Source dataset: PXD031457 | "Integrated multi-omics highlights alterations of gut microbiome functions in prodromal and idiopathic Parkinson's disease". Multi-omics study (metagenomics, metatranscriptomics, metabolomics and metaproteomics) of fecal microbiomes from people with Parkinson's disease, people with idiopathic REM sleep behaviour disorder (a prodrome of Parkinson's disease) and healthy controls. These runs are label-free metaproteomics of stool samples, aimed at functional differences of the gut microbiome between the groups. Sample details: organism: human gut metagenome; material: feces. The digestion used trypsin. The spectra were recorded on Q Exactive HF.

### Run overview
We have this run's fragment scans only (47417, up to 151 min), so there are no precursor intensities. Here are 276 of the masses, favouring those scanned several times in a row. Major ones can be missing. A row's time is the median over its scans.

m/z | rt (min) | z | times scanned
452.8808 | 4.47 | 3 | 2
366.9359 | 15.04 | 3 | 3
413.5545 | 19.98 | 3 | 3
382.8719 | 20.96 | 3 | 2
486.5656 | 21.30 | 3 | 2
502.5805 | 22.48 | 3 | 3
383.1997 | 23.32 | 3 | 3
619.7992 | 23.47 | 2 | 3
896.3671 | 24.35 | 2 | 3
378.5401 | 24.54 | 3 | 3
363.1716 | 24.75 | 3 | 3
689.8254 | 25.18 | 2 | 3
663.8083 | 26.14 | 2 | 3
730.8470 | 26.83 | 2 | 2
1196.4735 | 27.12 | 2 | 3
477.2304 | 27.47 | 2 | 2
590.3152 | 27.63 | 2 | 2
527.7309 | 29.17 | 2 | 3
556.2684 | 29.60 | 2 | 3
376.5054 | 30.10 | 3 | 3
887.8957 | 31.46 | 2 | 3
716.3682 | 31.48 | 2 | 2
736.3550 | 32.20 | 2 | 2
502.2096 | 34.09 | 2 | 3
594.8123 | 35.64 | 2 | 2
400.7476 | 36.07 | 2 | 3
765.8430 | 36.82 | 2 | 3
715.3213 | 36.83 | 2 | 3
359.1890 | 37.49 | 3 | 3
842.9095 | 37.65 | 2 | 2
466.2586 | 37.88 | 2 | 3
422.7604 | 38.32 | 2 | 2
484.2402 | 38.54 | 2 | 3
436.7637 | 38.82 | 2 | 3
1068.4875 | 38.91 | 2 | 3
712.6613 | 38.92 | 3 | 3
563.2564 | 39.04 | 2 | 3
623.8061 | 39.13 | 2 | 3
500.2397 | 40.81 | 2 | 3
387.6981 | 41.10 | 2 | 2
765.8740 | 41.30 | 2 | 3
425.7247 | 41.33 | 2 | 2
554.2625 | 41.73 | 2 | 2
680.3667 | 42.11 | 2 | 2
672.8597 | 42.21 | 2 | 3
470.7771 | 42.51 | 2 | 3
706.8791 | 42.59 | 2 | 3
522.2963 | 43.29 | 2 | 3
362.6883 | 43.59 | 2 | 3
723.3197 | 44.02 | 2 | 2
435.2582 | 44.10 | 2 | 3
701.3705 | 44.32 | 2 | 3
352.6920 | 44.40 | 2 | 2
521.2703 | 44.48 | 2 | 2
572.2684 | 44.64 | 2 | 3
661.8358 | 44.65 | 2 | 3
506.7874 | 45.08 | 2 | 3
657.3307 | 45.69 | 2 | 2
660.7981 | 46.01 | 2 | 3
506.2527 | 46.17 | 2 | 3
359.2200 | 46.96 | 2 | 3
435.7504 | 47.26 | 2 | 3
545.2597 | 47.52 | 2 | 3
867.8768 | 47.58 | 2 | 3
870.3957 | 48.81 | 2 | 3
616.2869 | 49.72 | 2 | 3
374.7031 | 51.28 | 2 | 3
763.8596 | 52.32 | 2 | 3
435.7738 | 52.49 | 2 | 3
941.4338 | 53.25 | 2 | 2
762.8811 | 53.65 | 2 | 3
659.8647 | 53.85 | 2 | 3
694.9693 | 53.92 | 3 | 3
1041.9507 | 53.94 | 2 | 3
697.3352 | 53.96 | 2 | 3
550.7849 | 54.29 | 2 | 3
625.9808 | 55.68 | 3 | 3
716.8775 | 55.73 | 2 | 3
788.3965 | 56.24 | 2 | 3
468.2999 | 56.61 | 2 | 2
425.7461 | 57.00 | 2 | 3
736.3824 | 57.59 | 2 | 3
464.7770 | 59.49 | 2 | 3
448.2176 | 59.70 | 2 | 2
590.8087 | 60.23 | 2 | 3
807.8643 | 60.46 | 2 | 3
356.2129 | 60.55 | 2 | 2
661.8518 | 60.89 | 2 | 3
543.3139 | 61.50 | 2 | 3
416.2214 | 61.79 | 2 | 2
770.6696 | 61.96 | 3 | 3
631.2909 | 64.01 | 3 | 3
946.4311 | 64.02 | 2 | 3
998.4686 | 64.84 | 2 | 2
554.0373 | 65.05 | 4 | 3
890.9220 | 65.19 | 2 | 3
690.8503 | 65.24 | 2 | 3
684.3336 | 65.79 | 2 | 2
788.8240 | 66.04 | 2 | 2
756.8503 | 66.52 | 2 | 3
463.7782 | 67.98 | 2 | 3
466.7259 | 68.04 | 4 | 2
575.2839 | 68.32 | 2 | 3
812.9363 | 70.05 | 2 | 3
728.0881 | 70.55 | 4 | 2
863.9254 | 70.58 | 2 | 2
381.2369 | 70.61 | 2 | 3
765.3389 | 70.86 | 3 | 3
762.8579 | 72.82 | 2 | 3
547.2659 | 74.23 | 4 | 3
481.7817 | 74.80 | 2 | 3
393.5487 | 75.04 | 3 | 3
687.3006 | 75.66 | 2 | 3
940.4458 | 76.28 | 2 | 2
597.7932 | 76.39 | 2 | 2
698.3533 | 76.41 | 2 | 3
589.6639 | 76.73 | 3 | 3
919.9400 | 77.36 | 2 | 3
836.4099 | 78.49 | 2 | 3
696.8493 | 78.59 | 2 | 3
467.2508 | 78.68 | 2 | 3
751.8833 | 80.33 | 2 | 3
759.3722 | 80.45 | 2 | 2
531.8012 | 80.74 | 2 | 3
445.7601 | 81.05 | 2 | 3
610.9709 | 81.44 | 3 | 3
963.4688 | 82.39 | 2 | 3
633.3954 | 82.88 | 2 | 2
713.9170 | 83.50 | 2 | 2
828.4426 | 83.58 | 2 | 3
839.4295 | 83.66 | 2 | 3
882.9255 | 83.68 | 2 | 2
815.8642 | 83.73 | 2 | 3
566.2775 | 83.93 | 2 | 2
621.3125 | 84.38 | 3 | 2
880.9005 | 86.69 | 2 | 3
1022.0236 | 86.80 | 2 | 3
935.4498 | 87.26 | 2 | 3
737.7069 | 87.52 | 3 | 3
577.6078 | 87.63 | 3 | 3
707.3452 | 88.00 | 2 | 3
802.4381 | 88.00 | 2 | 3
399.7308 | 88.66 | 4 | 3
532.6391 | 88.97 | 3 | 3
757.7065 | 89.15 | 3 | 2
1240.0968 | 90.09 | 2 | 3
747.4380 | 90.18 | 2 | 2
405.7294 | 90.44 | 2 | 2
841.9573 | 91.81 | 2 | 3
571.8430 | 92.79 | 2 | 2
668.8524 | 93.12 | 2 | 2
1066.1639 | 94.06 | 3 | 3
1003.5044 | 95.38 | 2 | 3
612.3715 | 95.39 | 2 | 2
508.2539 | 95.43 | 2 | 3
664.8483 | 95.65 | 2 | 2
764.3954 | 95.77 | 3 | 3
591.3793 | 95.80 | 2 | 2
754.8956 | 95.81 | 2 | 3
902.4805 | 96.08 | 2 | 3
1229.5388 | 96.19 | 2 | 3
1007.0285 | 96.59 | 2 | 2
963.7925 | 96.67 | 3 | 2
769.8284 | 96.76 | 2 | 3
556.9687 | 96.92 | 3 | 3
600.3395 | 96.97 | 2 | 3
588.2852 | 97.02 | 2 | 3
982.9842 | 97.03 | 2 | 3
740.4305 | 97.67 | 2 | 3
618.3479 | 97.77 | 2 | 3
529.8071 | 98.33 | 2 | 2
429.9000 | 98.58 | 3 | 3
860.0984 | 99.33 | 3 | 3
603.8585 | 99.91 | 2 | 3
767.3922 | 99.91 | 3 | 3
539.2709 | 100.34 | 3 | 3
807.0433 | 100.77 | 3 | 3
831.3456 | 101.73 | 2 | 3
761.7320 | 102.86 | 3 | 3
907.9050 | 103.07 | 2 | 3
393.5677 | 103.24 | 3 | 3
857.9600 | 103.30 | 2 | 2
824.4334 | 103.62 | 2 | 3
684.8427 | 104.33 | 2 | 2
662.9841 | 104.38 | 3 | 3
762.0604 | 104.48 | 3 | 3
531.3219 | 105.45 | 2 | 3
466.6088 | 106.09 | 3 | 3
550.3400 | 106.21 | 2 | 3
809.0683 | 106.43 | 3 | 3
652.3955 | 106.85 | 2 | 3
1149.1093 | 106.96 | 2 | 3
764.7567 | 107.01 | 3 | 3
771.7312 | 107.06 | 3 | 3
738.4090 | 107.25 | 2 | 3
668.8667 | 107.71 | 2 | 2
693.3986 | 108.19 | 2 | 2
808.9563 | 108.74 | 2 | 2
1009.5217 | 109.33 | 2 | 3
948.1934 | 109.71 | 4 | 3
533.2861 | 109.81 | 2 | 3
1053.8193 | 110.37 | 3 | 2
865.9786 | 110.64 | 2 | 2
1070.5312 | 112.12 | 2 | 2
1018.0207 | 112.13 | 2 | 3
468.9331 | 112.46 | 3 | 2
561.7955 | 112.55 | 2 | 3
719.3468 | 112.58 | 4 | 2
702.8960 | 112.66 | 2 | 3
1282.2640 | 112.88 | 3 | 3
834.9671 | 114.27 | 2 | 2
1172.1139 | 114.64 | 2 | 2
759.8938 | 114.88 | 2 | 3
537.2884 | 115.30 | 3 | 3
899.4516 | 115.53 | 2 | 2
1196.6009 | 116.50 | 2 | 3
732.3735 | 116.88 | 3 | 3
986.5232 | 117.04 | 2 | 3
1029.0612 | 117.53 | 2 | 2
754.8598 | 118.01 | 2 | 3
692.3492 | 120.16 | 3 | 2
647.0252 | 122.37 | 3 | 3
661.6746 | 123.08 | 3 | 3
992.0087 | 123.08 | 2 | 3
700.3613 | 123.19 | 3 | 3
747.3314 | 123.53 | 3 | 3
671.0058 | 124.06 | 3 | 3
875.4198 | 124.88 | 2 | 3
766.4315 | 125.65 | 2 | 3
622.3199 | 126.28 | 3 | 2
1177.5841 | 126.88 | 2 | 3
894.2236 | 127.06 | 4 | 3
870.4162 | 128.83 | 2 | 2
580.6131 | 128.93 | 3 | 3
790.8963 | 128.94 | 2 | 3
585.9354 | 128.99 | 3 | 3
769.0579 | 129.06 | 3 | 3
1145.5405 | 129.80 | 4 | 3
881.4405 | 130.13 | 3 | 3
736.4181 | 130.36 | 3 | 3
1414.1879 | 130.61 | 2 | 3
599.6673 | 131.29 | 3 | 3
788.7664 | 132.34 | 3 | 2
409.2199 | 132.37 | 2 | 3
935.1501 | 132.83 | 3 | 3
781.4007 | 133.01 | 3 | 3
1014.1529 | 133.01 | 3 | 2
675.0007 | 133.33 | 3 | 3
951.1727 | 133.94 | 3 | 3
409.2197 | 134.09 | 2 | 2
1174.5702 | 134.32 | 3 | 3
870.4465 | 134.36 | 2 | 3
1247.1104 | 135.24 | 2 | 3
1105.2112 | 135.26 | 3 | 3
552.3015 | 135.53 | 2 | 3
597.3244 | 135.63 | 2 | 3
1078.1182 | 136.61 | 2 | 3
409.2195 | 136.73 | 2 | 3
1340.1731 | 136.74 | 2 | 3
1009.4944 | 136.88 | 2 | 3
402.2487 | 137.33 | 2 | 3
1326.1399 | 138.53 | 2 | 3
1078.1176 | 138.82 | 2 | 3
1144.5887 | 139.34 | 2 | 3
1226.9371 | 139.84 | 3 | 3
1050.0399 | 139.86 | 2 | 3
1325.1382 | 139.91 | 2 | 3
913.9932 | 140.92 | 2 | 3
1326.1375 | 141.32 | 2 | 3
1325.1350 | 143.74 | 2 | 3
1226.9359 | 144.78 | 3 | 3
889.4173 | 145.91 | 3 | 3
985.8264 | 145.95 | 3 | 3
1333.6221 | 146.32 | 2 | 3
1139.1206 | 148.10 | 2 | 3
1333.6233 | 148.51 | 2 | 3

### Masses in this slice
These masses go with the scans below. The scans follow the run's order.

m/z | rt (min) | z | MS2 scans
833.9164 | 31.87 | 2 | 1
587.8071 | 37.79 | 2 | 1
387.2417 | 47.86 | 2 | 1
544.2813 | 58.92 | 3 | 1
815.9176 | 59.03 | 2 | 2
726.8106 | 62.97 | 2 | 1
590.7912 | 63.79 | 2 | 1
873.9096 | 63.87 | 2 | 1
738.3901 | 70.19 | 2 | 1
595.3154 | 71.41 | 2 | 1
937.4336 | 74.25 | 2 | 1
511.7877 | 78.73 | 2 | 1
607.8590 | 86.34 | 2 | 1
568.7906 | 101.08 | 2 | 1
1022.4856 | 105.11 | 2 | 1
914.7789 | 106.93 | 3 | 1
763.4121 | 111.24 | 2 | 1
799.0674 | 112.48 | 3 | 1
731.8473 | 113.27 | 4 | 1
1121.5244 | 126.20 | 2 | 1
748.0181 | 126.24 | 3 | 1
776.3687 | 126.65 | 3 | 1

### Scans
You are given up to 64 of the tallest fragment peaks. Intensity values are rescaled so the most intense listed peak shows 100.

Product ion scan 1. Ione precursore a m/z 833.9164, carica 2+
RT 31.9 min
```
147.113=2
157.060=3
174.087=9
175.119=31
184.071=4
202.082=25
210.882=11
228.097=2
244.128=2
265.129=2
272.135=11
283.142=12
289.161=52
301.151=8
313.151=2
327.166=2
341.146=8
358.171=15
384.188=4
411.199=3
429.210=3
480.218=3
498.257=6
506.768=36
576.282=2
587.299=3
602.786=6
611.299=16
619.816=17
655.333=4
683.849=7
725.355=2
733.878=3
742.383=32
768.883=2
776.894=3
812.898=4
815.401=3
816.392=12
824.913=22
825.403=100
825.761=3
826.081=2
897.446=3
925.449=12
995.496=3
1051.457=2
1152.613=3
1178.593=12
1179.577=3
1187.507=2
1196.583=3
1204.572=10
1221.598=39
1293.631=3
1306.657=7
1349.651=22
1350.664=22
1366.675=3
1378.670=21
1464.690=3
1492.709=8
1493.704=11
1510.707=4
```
Assigned peaks:
174.09 → a2
175.12 → y1
184.07 → b2-H2O
202.08 → b2
244.13 → internal-SVG
272.14 → y2-NH3
283.14 → b3-H2O
289.16 → y2
301.15 → b3
341.15 → b4-NH3
358.17 → b4
411.20 → b5-H2O
429.21 → b5
498.26 → y8-NH3^2
506.77 → y8^2
611.30 → y10-NH3^2
619.82 → y10^2
655.33 → y11^2
683.85 → y12^2
725.36 → y6-NH3
742.38 → y6
776.89 → y14^2
824.91 → precursor-H2O^2
825.40 → precursor-NH3^2
925.45 → b9
995.50 → y8-NH3
1221.60 → y10-NH3
1349.65 → y12-NH3
1350.66 → y12-NH3+i
1366.68 → y12
1378.67 → b13
1492.71 → b14
1493.70 → b14+i
What it could be:
1. NSVGAPENRPLNENR - confident

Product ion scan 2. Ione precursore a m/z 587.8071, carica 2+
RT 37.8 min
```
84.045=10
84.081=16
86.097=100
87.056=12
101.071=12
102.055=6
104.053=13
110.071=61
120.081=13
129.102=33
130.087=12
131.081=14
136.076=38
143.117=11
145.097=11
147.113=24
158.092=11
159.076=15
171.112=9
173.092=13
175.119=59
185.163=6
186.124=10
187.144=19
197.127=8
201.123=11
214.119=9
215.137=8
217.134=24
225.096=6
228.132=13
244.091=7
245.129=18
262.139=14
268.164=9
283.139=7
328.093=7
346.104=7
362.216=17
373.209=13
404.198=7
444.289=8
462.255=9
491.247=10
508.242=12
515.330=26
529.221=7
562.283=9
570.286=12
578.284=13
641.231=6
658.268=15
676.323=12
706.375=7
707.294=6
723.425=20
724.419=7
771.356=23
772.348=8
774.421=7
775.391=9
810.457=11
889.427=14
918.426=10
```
Assigned peaks:
84.08 → K-NH3 immonium
86.10 → L/I immonium
87.06 → N immonium
129.10 → y1-H2O
130.09 → y1-NH3
145.10 → a2
147.11 → y1
173.09 → b2
262.14 → y2
268.16 → b3-H2O
491.25 → y5
562.28 → y6
676.32 → y7
775.39 → y8
889.43 → y9
What it could be:
1. ATINVNASAADK - confident

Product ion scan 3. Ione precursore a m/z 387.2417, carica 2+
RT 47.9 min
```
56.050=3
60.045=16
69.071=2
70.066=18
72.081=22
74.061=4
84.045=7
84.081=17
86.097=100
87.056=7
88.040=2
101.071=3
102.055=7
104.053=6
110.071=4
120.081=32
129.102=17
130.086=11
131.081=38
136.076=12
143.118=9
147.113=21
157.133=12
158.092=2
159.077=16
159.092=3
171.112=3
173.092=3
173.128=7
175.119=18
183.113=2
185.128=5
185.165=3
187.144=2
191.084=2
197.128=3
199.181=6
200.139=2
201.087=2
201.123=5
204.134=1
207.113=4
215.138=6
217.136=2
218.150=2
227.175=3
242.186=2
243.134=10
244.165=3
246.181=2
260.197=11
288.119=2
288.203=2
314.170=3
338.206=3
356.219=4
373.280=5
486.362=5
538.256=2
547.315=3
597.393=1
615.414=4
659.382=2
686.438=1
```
Assigned peaks:
60.05 → a1
84.05 → E-H2O immonium
84.08 → K-NH3 immonium
86.10 → L/I immonium
102.06 → E immonium
129.10 → y1-H2O
130.09 → y1-NH3
131.08 → a2
147.11 → y1
159.08 → b2
173.09 → internal-AE-CO
199.18 → internal-LL-CO
201.09 → internal-AE
215.14 → internal-EL-CO
227.18 → internal-LL
242.19 → y2-H2O
243.13 → internal-EL
260.20 → y2
288.12 → b3
314.17 → internal-AEL
338.21 → internal-ELL-H2O
356.22 → internal-ELL
373.28 → y3
486.36 → y4
597.39 → y5-H2O
615.41 → y5
686.44 → y6
What it could be:
1. SAELLLK - doubtful
2. SAELILK - doubtful
3. SAEIILK - doubtful
4. TGEIIIK - doubtful

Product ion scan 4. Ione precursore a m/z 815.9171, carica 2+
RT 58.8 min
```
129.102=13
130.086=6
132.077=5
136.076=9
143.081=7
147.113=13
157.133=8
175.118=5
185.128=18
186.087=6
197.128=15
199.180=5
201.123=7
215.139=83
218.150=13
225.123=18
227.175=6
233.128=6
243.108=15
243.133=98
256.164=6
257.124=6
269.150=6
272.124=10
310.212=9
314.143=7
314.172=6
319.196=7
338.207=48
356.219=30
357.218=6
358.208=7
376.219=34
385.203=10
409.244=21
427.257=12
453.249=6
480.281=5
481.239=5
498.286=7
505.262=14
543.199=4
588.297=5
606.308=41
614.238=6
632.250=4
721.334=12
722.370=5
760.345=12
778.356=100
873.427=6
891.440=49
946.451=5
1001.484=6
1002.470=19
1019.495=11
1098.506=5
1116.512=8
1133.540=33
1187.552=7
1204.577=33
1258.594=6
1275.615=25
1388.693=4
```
Assigned peaks: none made
What it could be: no reliable match

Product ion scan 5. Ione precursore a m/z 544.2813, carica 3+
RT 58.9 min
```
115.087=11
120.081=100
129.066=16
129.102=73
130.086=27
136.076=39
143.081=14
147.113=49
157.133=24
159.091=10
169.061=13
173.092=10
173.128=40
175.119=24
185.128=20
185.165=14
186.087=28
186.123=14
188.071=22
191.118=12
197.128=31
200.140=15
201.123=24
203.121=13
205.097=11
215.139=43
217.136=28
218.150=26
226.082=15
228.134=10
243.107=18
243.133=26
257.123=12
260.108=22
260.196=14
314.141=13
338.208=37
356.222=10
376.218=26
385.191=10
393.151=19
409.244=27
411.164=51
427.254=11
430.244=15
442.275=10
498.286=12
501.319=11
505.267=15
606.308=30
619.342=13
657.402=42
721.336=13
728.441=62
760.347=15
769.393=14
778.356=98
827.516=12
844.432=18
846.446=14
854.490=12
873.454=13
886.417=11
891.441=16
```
Assigned peaks:
129.10 → y1-H2O
130.09 → y1-NH3
147.11 → y1
173.09 → y4-NH3^2
200.14 → y2-H2O
201.12 → y2-NH3
215.14 → a2
218.15 → y2
243.13 → b2
257.12 → internal-AAN
338.21 → b3-H2O
409.24 → b4-H2O
427.25 → b4
606.31 → y6
721.34 → y7
760.35 → y8-H2O
778.36 → y8
891.44 → y9
What it could be:
1. ELLAANQIGDTE(+14.02)GSAK - doubtful

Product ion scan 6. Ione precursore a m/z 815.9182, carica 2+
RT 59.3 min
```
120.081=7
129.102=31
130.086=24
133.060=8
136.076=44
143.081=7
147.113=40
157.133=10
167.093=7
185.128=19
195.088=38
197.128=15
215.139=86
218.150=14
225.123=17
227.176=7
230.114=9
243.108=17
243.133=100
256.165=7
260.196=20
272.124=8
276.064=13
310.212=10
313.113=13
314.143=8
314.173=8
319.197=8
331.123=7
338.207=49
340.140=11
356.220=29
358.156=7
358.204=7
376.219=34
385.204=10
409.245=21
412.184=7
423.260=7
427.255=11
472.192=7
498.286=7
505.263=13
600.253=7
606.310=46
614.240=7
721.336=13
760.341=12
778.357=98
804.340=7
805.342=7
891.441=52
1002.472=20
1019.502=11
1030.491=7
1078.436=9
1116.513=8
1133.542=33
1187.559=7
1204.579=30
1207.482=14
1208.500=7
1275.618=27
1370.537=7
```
Assigned peaks: none made
What it could be: unassigned

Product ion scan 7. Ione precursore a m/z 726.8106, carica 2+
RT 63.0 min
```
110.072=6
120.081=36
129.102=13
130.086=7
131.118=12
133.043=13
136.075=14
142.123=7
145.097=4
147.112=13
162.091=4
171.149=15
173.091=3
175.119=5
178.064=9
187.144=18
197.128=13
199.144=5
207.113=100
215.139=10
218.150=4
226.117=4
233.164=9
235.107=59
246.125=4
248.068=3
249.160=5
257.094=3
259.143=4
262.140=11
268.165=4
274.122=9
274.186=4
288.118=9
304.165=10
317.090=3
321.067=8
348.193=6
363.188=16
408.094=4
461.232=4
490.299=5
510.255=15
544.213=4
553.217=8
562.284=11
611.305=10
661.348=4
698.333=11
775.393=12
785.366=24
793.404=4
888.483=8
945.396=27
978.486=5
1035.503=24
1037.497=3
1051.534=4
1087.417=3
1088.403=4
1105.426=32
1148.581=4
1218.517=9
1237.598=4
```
Assigned peaks:
120.08 → F immonium
129.10 → y1-H2O
130.09 → y1-NH3
133.04 → C(cam) immonium
147.11 → y1
207.11 → a2
235.11 → b2
246.13 → internal-IC(+57.02)-CO
248.07 → internal-C(+57.02)S
262.14 → y2
274.12 → internal-IC(+57.02)
321.07 → internal-C(+57.02)C(+57.02)
348.19 → b3
363.19 → y3
510.26 → y4
544.21 → y9-H2O^2
553.22 → y9^2
611.31 → y5
698.33 → y6
785.37 → y7
945.40 → y8
1087.42 → y9-H2O
1088.40 → y9-NH3
1105.43 → y9
1218.52 → y10
What it could be:
1. SFIC(+57.02)C(+57.02)SSTFTDK - confident

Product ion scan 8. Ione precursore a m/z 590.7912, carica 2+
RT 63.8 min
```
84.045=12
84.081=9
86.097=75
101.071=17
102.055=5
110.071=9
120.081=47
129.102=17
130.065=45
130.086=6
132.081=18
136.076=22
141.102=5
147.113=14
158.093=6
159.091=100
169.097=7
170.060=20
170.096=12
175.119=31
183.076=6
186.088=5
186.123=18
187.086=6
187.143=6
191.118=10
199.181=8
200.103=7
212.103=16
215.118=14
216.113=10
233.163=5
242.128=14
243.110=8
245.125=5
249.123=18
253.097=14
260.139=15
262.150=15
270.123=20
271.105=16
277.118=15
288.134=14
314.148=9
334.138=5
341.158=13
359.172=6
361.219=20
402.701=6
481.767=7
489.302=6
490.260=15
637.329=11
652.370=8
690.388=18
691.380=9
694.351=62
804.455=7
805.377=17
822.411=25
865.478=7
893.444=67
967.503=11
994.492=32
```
Assigned peaks:
84.05 → E-H2O immonium
101.07 → Q immonium
102.06 → E immonium
120.08 → F immonium
158.09 → y1-NH3
159.09 → W immonium
175.12 → y1
186.09 → internal-QG
200.10 → internal-AQ
245.13 → y2-NH3
249.12 → internal-FE-CO
260.14 → a2
262.15 → y2
270.12 → b2-H2O
277.12 → internal-FE
288.13 → b2
334.14 → internal-GFE
341.16 → b3-H2O
359.17 → b3
361.22 → y3
402.70 → y7-H2O^2
490.26 → y4
637.33 → y5
694.35 → y6
805.38 → y7-NH3
822.41 → y7
893.44 → y8
994.49 → y9
What it could be:
1. WTAQGFEVSR - confident

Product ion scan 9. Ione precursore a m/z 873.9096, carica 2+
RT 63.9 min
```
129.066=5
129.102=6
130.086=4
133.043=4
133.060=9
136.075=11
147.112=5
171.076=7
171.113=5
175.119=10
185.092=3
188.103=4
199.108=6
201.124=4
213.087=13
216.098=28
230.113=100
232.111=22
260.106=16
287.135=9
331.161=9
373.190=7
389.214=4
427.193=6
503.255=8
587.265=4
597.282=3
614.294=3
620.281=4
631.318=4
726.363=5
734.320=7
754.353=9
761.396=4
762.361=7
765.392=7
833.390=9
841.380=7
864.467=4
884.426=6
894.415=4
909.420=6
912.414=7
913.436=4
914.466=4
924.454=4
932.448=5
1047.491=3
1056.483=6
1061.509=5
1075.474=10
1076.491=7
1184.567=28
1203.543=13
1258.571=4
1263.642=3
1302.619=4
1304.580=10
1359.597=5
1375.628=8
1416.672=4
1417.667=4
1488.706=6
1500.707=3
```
Assigned peaks:
133.06 → y1
136.08 → Y immonium
213.09 → y2-NH3
230.11 → y2
331.16 → y3
427.19 → y4-H2O
754.35 → b7
841.38 → b8
884.43 → a9
894.42 → b9-H2O
912.41 → b9
1047.49 → a10
1075.47 → b10
1203.54 → b11
1302.62 → b12
1416.67 → b13
1417.67 → b13+i
What it could be:
1. FGDSPIHSAYQVNTPN - confident

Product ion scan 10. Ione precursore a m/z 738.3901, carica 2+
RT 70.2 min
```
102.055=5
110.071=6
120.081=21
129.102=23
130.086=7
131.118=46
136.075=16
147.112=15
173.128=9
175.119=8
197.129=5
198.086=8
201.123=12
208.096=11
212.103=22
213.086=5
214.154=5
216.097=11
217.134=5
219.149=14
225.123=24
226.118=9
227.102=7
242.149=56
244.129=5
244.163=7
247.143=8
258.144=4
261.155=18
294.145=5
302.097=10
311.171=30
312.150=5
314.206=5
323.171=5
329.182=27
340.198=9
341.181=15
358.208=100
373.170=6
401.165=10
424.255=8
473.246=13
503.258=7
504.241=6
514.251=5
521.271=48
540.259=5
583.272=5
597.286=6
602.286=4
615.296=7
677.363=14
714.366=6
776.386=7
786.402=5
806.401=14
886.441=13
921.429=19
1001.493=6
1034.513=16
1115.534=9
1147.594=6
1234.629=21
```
Assigned peaks:
102.06 → E immonium
129.10 → y1-H2O
130.09 → y1-NH3
136.08 → Y immonium
147.11 → y1
173.13 → internal-SL-CO
198.09 → internal-QS-H2O
201.12 → internal-SL
212.10 → internal-PN
214.15 → a2
216.10 → internal-QS
225.12 → b2-NH3
242.15 → b2
244.13 → y2-NH3
261.16 → y2
302.10 → internal-DEG
311.17 → b3-H2O
314.21 → internal-SLI
329.18 → b3
340.20 → y3-H2O
341.18 → y3-NH3
358.21 → y3
401.17 → internal-DEGV
424.26 → b4-H2O
503.26 → y4-H2O
504.24 → y4-NH3
521.27 → y4
677.36 → y6
806.40 → y7
921.43 → y8
1034.51 → y9
1147.59 → y10
1234.63 → y11
What it could be:
1. IQSLIDEGVYPNK - confident

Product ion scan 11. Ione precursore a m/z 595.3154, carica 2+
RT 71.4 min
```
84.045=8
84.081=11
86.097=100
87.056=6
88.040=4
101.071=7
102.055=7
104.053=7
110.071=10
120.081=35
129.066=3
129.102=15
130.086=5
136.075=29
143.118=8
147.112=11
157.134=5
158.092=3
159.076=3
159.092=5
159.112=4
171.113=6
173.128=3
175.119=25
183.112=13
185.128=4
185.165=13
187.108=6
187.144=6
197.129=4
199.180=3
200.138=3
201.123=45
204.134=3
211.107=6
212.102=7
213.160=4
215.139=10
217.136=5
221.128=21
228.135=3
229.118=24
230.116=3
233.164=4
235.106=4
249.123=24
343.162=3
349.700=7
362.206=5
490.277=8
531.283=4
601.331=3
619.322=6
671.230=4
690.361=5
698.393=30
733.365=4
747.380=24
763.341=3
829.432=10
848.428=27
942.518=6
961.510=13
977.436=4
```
Assigned peaks:
84.05 → E-H2O immonium
86.10 → L/I immonium
88.04 → a1
101.07 → internal-GA-CO
102.06 → E immonium
104.05 → M immonium
129.07 → internal-GA
157.13 → internal-AL-CO
158.09 → y1-NH3
159.08 → internal-TG
175.12 → y1
185.13 → internal-AL
187.14 → internal-IT-CO
197.13 → internal-IT-H2O
201.12 → a2
211.11 → b2-H2O
215.14 → internal-IT
229.12 → b2
490.28 → y4
619.32 → y5
690.36 → y6
747.38 → y7
848.43 → y8
961.51 → y9
What it could be:
1. DLITGAEALMR - fairly confident
2. EVITGAEALMR - doubtful
More than one peptide fits the precursor and some of the fragments.

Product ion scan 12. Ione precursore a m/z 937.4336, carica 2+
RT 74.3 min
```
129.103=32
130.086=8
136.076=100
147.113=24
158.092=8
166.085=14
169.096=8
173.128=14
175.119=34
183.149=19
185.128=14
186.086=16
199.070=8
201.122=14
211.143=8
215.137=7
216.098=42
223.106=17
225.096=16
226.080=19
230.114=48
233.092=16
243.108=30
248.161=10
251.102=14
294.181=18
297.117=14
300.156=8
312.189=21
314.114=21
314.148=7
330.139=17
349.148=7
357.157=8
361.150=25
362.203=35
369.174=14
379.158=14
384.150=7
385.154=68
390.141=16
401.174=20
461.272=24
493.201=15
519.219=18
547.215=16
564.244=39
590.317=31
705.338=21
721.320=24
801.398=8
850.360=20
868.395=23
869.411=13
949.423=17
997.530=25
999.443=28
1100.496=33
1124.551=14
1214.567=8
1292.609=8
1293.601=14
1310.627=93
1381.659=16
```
Assigned peaks:
129.10 → y1-H2O
130.09 → y1-NH3
136.08 → Y immonium
147.11 → y1
158.09 → internal-NA-CO
169.10 → internal-AP
183.15 → internal-PL-CO
186.09 → internal-NA
211.14 → internal-PL
215.14 → internal-LT
216.10 → internal-SQ
223.11 → a2
233.09 → b2-H2O
243.11 → internal-QN
248.16 → y2
251.10 → b2
294.18 → internal-PLT-H2O
312.19 → internal-PLT
314.15 → internal-QNA
330.14 → internal-SQN
361.15 → b3-H2O
362.20 → y3
379.16 → b3
401.17 → internal-SQNA
461.27 → y4
493.20 → b4
547.22 → b5-NH3
564.24 → b5
590.32 → y5
705.34 → y6
721.32 → internal-PLTMYD
868.40 → y7
999.44 → y8
1100.50 → y9
1292.61 → y11-H2O
1293.60 → y11-NH3
1310.63 → y11
1381.66 → y12
What it could be:
1. YSQNAPLTMYDEVNTK - confident

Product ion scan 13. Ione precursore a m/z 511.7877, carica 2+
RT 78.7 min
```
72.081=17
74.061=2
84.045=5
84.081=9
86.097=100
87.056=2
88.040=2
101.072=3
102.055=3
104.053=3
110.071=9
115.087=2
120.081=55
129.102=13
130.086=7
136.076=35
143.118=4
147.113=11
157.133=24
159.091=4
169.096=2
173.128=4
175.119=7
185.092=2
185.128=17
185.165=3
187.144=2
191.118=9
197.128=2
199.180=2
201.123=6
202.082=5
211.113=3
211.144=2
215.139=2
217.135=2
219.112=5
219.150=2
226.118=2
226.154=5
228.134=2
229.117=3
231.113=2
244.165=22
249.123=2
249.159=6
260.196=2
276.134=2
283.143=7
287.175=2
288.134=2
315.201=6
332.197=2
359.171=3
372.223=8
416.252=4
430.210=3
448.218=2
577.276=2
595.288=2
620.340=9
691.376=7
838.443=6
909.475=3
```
Assigned peaks:
74.06 → T immonium
84.08 → K-NH3 immonium
86.10 → L/I immonium
120.08 → F immonium
129.10 → y1-H2O
130.09 → y1-NH3
147.11 → y1
157.13 → a2
169.10 → internal-AP
185.13 → b2
191.12 → internal-AF-CO
219.11 → internal-AF
226.15 → y2-H2O
231.11 → internal-FT-H2O
244.17 → y2
249.12 → internal-FT
276.13 → internal-FAG
315.20 → y3
332.20 → b3
416.25 → y4
620.34 → y6
691.38 → y7
838.44 → y8
909.48 → y9
What it could be:
1. IAFAGFTAPK - confident

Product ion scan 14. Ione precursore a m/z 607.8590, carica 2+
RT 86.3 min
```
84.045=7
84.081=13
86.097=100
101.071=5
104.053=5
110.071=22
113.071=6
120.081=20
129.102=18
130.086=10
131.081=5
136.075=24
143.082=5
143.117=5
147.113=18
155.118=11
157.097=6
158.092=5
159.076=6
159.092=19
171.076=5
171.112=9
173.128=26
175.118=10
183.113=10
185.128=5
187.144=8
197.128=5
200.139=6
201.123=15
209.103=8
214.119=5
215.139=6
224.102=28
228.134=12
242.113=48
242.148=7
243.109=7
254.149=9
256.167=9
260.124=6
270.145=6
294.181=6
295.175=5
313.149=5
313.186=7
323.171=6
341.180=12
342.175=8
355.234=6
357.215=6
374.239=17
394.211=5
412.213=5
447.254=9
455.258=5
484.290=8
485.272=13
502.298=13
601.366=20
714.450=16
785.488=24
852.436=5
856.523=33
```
Assigned peaks:
84.05 → Q-NH3 immonium
84.08 → K-NH3 immonium
86.10 → L/I immonium
101.07 → Q immonium
129.10 → y1-H2O
130.09 → y1-NH3
131.08 → a2
143.08 → internal-AA
143.12 → internal-VA-CO
147.11 → y1
159.08 → b2
171.11 → internal-VA
173.13 → internal-TV-CO
183.11 → internal-TV-H2O
185.13 → internal-AL
200.14 → internal-VQ-CO
201.12 → internal-TV
228.13 → internal-VQ
242.11 → b3-H2O
242.15 → internal-VAA
243.11 → internal-QN
256.17 → internal-AAL
260.12 → b3
341.18 → b4-H2O
342.18 → internal-VQN
355.23 → internal-VAAL
357.22 → y3-NH3
374.24 → y3
455.26 → internal-LVQN
484.29 → y4-H2O
485.27 → y4-NH3
502.30 → y4
601.37 → y5
714.45 → y6
785.49 → y7
856.52 → y8
What it could be:
1. ASTVAALVQNLK - confident

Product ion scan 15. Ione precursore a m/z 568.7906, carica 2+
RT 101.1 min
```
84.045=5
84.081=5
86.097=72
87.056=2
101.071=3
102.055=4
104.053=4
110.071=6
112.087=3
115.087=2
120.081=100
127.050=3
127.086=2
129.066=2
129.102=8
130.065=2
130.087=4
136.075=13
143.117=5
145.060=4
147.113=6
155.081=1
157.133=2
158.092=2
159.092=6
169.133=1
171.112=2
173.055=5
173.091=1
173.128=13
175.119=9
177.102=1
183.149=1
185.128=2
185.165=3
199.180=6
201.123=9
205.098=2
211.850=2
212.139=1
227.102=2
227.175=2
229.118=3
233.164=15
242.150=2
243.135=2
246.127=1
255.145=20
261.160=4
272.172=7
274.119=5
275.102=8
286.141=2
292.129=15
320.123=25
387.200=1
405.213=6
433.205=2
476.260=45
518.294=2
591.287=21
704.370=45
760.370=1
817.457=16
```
Assigned peaks: none made
What it could be: no confident match

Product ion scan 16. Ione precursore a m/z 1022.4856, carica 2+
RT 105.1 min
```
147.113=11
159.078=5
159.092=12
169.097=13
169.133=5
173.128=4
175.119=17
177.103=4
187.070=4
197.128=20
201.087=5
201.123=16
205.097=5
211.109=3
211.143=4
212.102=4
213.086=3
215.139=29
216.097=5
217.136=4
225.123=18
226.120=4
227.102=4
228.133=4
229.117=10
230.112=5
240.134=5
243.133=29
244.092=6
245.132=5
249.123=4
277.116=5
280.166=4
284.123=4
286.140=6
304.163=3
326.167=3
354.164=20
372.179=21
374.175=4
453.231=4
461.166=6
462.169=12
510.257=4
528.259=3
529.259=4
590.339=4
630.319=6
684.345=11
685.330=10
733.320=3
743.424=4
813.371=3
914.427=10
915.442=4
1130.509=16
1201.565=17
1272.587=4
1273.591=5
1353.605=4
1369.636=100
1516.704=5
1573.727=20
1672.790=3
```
Assigned peaks:
159.08 → internal-AS
169.10 → internal-PA
175.12 → y1
177.10 → internal-GF-CO
201.12 → internal-EV-CO
205.10 → internal-GF
211.11 → internal-EV-H2O
212.10 → internal-AAS-H2O
215.14 → a2
225.12 → b2-H2O
229.12 → internal-EV
230.11 → internal-AAS
240.13 → internal-PAA
243.13 → b2
249.12 → internal-FT
277.12 → internal-EF
286.14 → internal-EVG
304.16 → internal-VGF
354.16 → b3-H2O
372.18 → b3
453.23 → b4-H2O
510.26 → b5-H2O
528.26 → b5
684.35 → y5
685.33 → y12^2
914.43 → y7
1130.51 → y9
1272.59 → y11
1273.59 → y11+i
1369.64 → y12
1516.70 → y13
1573.73 → y14
1672.79 → y15
What it could be:
1. EIEVGFPAASETEFNFTR - confident

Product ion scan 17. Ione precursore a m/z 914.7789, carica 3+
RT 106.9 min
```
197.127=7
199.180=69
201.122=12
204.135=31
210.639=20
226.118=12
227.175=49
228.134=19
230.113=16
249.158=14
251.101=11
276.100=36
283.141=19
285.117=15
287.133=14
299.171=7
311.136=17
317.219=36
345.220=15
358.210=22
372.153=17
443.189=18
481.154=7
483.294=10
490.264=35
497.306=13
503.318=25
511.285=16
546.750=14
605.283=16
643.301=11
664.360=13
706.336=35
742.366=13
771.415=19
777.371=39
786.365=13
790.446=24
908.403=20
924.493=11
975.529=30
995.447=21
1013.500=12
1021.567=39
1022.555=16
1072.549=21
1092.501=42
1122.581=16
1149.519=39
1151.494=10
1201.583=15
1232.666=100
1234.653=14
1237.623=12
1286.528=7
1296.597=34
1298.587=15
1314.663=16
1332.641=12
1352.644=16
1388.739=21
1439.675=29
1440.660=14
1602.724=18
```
Assigned peaks:
201.12 → y2-NH3
287.13 → internal-ATN
299.17 → internal-ANL
490.26 → y6
546.75 → y12^2
605.28 → y7
706.34 → y8
777.37 → y9
786.37 → b8-NH3
908.40 → y10
995.45 → y11
1013.50 → b10-NH3
1092.50 → y12
1149.52 → y13
1296.60 → y14
1314.66 → b13-H2O
1332.64 → b13
What it could be:
1. FATNAANLNITNSIFGPSMATDGSAGAK at M+1 - fairly confident

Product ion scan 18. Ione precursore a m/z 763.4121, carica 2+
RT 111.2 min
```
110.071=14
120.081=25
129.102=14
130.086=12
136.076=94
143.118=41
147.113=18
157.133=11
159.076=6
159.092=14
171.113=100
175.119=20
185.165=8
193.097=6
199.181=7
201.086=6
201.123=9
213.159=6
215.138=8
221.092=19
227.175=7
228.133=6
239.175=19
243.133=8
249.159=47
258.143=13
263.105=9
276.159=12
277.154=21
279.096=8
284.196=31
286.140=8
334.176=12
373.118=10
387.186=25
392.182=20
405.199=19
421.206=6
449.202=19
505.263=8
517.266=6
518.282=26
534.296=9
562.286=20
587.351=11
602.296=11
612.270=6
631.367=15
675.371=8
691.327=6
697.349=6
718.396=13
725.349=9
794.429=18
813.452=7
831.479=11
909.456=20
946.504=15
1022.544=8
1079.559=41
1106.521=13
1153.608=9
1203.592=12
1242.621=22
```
Assigned peaks:
129.10 → y1-H2O
130.09 → y1-NH3
136.08 → Y immonium
143.12 → a2
147.11 → y1
171.11 → b2
193.10 → internal-YG-CO
199.18 → internal-LI-CO
215.14 → internal-IE-CO
221.09 → internal-YG
227.18 → internal-LI
243.13 → internal-IE
249.16 → internal-LY-CO
258.14 → y2-H2O
276.16 → y2
277.15 → internal-LY
279.10 → internal-DY
284.20 → b3
286.14 → internal-GLD
334.18 → internal-LYG
387.19 → y3-H2O
392.18 → internal-LDY
405.20 → y3
449.20 → internal-YGLD
505.26 → internal-LDYL
518.28 → y4
631.37 → y5
794.43 → y6
909.46 → y7
1022.54 → y8
1079.56 → y9
1242.62 → y10
What it could be:
1. VALYGLDYLIEEK - confident

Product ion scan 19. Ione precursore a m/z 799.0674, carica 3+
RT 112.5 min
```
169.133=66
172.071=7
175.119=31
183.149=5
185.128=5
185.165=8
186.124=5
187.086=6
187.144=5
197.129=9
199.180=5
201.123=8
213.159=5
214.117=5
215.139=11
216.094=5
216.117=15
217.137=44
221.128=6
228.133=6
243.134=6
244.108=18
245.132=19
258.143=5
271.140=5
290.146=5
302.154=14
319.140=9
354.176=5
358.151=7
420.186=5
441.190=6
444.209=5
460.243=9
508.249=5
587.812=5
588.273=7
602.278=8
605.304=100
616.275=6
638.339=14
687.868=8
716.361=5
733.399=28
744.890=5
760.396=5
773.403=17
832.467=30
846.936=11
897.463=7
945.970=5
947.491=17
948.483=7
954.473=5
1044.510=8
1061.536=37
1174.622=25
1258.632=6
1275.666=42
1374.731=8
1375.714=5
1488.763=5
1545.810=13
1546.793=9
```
Assigned peaks:
172.07 → internal-GN
175.12 → y1
186.12 → internal-NV-CO
187.14 → internal-TL-CO
197.13 → internal-TL-H2O
201.12 → internal-VT
214.12 → internal-NV
215.14 → internal-TL
217.14 → a2
228.13 → internal-LN
244.11 → internal-GW
245.13 → b2
271.14 → internal-GNV
290.15 → y2
302.15 → b3
319.14 → internal-FGN
358.15 → internal-GWN
420.19 → y3-NH3
444.21 → internal-TLND
508.25 → y4
587.81 → y10^2
588.27 → y5-NH3
602.28 → b5
605.30 → y5
638.34 → y11^2
687.87 → y12^2
716.36 → y6-NH3
733.40 → y6
744.89 → y13^2
773.40 → y14^2
832.47 → y7
846.94 → y15^2
897.46 → y16^2
945.97 → y17-NH3^2
947.49 → y8
954.47 → y17^2
1044.51 → y9-NH3
1061.54 → y9
1174.62 → y10
1258.63 → y11-NH3
1275.67 → y11
1374.73 → y12
1488.76 → y13
1545.81 → y14
What it could be:
1. LMGWNTFGNVTLNDVKPAFDR - confident

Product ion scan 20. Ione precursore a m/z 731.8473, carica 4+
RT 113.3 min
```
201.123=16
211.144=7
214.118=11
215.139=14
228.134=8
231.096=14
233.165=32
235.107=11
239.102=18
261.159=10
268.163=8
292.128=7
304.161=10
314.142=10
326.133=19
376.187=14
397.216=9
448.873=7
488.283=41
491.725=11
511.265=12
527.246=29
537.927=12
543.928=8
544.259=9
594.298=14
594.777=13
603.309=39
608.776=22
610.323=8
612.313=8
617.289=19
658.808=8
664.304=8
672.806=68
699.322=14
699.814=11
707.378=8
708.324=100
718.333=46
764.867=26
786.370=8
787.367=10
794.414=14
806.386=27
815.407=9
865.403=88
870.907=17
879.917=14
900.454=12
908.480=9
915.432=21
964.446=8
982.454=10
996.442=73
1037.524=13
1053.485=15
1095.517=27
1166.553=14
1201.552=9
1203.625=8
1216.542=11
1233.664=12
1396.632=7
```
Assigned peaks:
201.12 → a2
215.14 → internal-LT
228.13 → internal-GVA
231.10 → internal-TE
235.11 → internal-AY
292.13 → internal-YQ
304.16 → y2
448.87 → b12^3
488.28 → y4
491.73 → b9^2
527.25 → b10^2
543.93 → b15^3
544.26 → b15^3+i
603.31 → y5
608.78 → b11^2
672.81 → b12^2
699.32 → b13-H2O^2
699.81 → b13-NH3^2
708.32 → b13^2
718.33 → y6
764.87 → b14^2
806.39 → b15-H2O^2
865.40 → y7
870.91 → b16-H2O^2
879.92 → b16^2
915.43 → b17^2
964.45 → b9-H2O
982.45 → b9
996.44 → y8
1053.49 → b10
1095.52 → y9
1166.55 → y10
1216.54 → b11
1396.63 → y12
What it could be:
1. IDHGHHEGVAYQALTEAVMFDDAIER - confident

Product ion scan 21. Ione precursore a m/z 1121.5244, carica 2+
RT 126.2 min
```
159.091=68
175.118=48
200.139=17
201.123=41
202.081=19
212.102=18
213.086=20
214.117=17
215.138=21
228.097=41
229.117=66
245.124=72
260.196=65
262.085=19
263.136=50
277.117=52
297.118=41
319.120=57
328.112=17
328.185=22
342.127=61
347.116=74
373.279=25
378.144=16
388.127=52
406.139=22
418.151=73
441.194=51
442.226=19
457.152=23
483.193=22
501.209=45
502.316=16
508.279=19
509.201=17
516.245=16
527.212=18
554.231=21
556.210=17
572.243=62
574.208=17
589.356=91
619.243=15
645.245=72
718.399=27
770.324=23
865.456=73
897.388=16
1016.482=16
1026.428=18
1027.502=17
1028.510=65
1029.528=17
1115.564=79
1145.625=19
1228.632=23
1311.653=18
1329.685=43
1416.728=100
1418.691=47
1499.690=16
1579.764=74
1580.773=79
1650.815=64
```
Assigned peaks:
159.09 → W immonium
201.12 → internal-LS
215.14 → internal-TL
228.10 → b3-H2O
260.20 → y2
262.09 → internal-TC(+57.02)
277.12 → internal-FE
319.12 → internal-C(+57.02)W-CO
347.12 → internal-C(+57.02)W
373.28 → y3
378.14 → a4
388.13 → b4-H2O
406.14 → b4
418.15 → internal-C(+57.02)WA
502.32 → y4
527.21 → internal-SYFE
574.21 → b5-H2O
589.36 → y5
645.25 → b6-H2O
718.40 → y6
865.46 → y7
1028.51 → y8
1115.56 → y9
1228.63 → y10
1311.65 → y11-H2O
1329.69 → y11
1416.73 → y12
1579.76 → y13
1580.77 → y13+i
1650.82 → y14
What it could be:
1. SGTC(+57.02)WAYSTLSYFESEILK - confident

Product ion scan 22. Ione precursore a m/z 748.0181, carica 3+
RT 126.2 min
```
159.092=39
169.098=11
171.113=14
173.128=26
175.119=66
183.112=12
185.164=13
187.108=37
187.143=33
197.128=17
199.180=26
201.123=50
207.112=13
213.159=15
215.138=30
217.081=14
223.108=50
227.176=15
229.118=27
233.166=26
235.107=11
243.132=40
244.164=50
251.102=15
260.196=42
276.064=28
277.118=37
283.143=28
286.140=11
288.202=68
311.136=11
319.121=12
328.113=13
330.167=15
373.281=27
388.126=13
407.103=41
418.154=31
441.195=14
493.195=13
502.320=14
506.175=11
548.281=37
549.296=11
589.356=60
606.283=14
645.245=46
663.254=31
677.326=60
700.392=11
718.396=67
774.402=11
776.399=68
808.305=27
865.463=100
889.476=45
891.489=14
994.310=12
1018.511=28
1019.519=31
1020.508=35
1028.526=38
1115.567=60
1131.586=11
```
Same neutral mass as scan 21, in a different charge state and at about the same time. The peaks in common include that scan's y2, y3, y4, y5, y6, y7, y8 and y9.
Assigned peaks:
159.09 → W immonium
187.14 → y3^2
260.20 → y2
330.17 → internal-SEI
373.28 → y3
388.13 → b4-H2O
418.15 → internal-C(+57.02)WA
493.20 → internal-FESE
502.32 → y4
589.36 → y5
645.25 → b6-H2O
663.25 → b6
718.40 → y6
808.31 → b7-H2O
865.46 → y7
1028.53 → y8
1115.57 → y9
What it could be:
1. SGTC(+57.02)WAYSTLSYFESEILK - confident
Looks chimeric with: C(+57.02)DMVDDEELLELVEMEIR (3+), giving y1 175.12, b2 276.06, y2 288.20, b3 407.10, b4 506.18, y4 548.28, y5 677.33, y6 776.40, y7 889.48, b8 994.31

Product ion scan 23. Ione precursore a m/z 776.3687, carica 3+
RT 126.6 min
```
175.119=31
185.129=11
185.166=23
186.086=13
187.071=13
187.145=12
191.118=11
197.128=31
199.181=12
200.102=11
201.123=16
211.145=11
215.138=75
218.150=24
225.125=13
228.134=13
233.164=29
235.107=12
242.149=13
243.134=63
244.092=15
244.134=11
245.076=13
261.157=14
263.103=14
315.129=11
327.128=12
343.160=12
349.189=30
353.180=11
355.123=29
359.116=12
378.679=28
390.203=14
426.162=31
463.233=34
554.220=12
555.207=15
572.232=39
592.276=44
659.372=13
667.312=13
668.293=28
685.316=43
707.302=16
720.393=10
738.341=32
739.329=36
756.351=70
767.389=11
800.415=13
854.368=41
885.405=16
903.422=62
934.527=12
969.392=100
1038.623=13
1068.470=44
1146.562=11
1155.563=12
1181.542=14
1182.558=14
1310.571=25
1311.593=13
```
Assigned peaks:
185.13 → internal-IA
186.09 → b2
187.07 → internal-DA
201.12 → y2-NH3
215.14 → internal-EI-CO
218.15 → y2
225.13 → internal-EI-H2O
233.16 → internal-FI-CO
235.11 → internal-DF-CO
243.13 → internal-EI
244.09 → internal-EN
245.08 → internal-DE
261.16 → internal-FI
263.10 → internal-DF
315.13 → internal-GDAA
349.19 → y3
355.12 → b4-NH3
359.12 → internal-DEN
390.20 → internal-FIE
426.16 → b5-NH3
463.23 → y4
554.22 → b6-H2O
555.21 → b6-NH3
572.23 → b6
592.28 → y5
667.31 → b7-H2O
668.29 → b7-NH3
685.32 → b7
707.30 → y6
738.34 → b8-H2O
739.33 → b8-NH3
756.35 → b8
854.37 → y7
885.41 → b9-H2O
903.42 → b9
969.39 → y8
1068.47 → y9
1181.54 → y10
What it could be:
1. QGDAAEIAFIELVDFDENMAK at M+1 - confident

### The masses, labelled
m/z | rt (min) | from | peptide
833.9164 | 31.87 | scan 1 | NSVGAPENRPLNENR
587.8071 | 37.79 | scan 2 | ATINVNASAADK
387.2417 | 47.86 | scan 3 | SAELLLK (I or L uncertain)
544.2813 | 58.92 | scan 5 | ELLAANQIGDTE(+14.02)GSAK (only a guess)
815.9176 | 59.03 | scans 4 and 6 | no label
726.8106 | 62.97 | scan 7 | SFIC(+57.02)C(+57.02)SSTFTDK
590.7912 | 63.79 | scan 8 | WTAQGFEVSR
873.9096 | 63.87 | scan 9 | FGDSPIHSAYQVNTPN
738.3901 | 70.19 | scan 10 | IQSLIDEGVYPNK
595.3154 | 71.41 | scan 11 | DLITGAEALMR
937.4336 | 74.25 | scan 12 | YSQNAPLTMYDEVNTK
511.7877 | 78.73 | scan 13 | IAFAGFTAPK
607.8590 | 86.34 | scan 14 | ASTVAALVQNLK
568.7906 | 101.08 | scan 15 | no label
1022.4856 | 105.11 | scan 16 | EIEVGFPAASETEFNFTR
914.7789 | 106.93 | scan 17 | FATNAANLNITNSIFGPSMATDGSAGAK at M+1
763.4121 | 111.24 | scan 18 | VALYGLDYLIEEK
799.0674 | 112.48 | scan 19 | LMGWNTFGNVTLNDVKPAFDR
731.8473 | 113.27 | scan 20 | IDHGHHEGVAYQALTEAVMFDDAIER
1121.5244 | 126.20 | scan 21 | SGTC(+57.02)WAYSTLSYFESEILK
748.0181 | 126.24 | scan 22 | SGTC(+57.02)WAYSTLSYFESEILK
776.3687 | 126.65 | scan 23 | QGDAAEIAFIELVDFDENMAK at M+1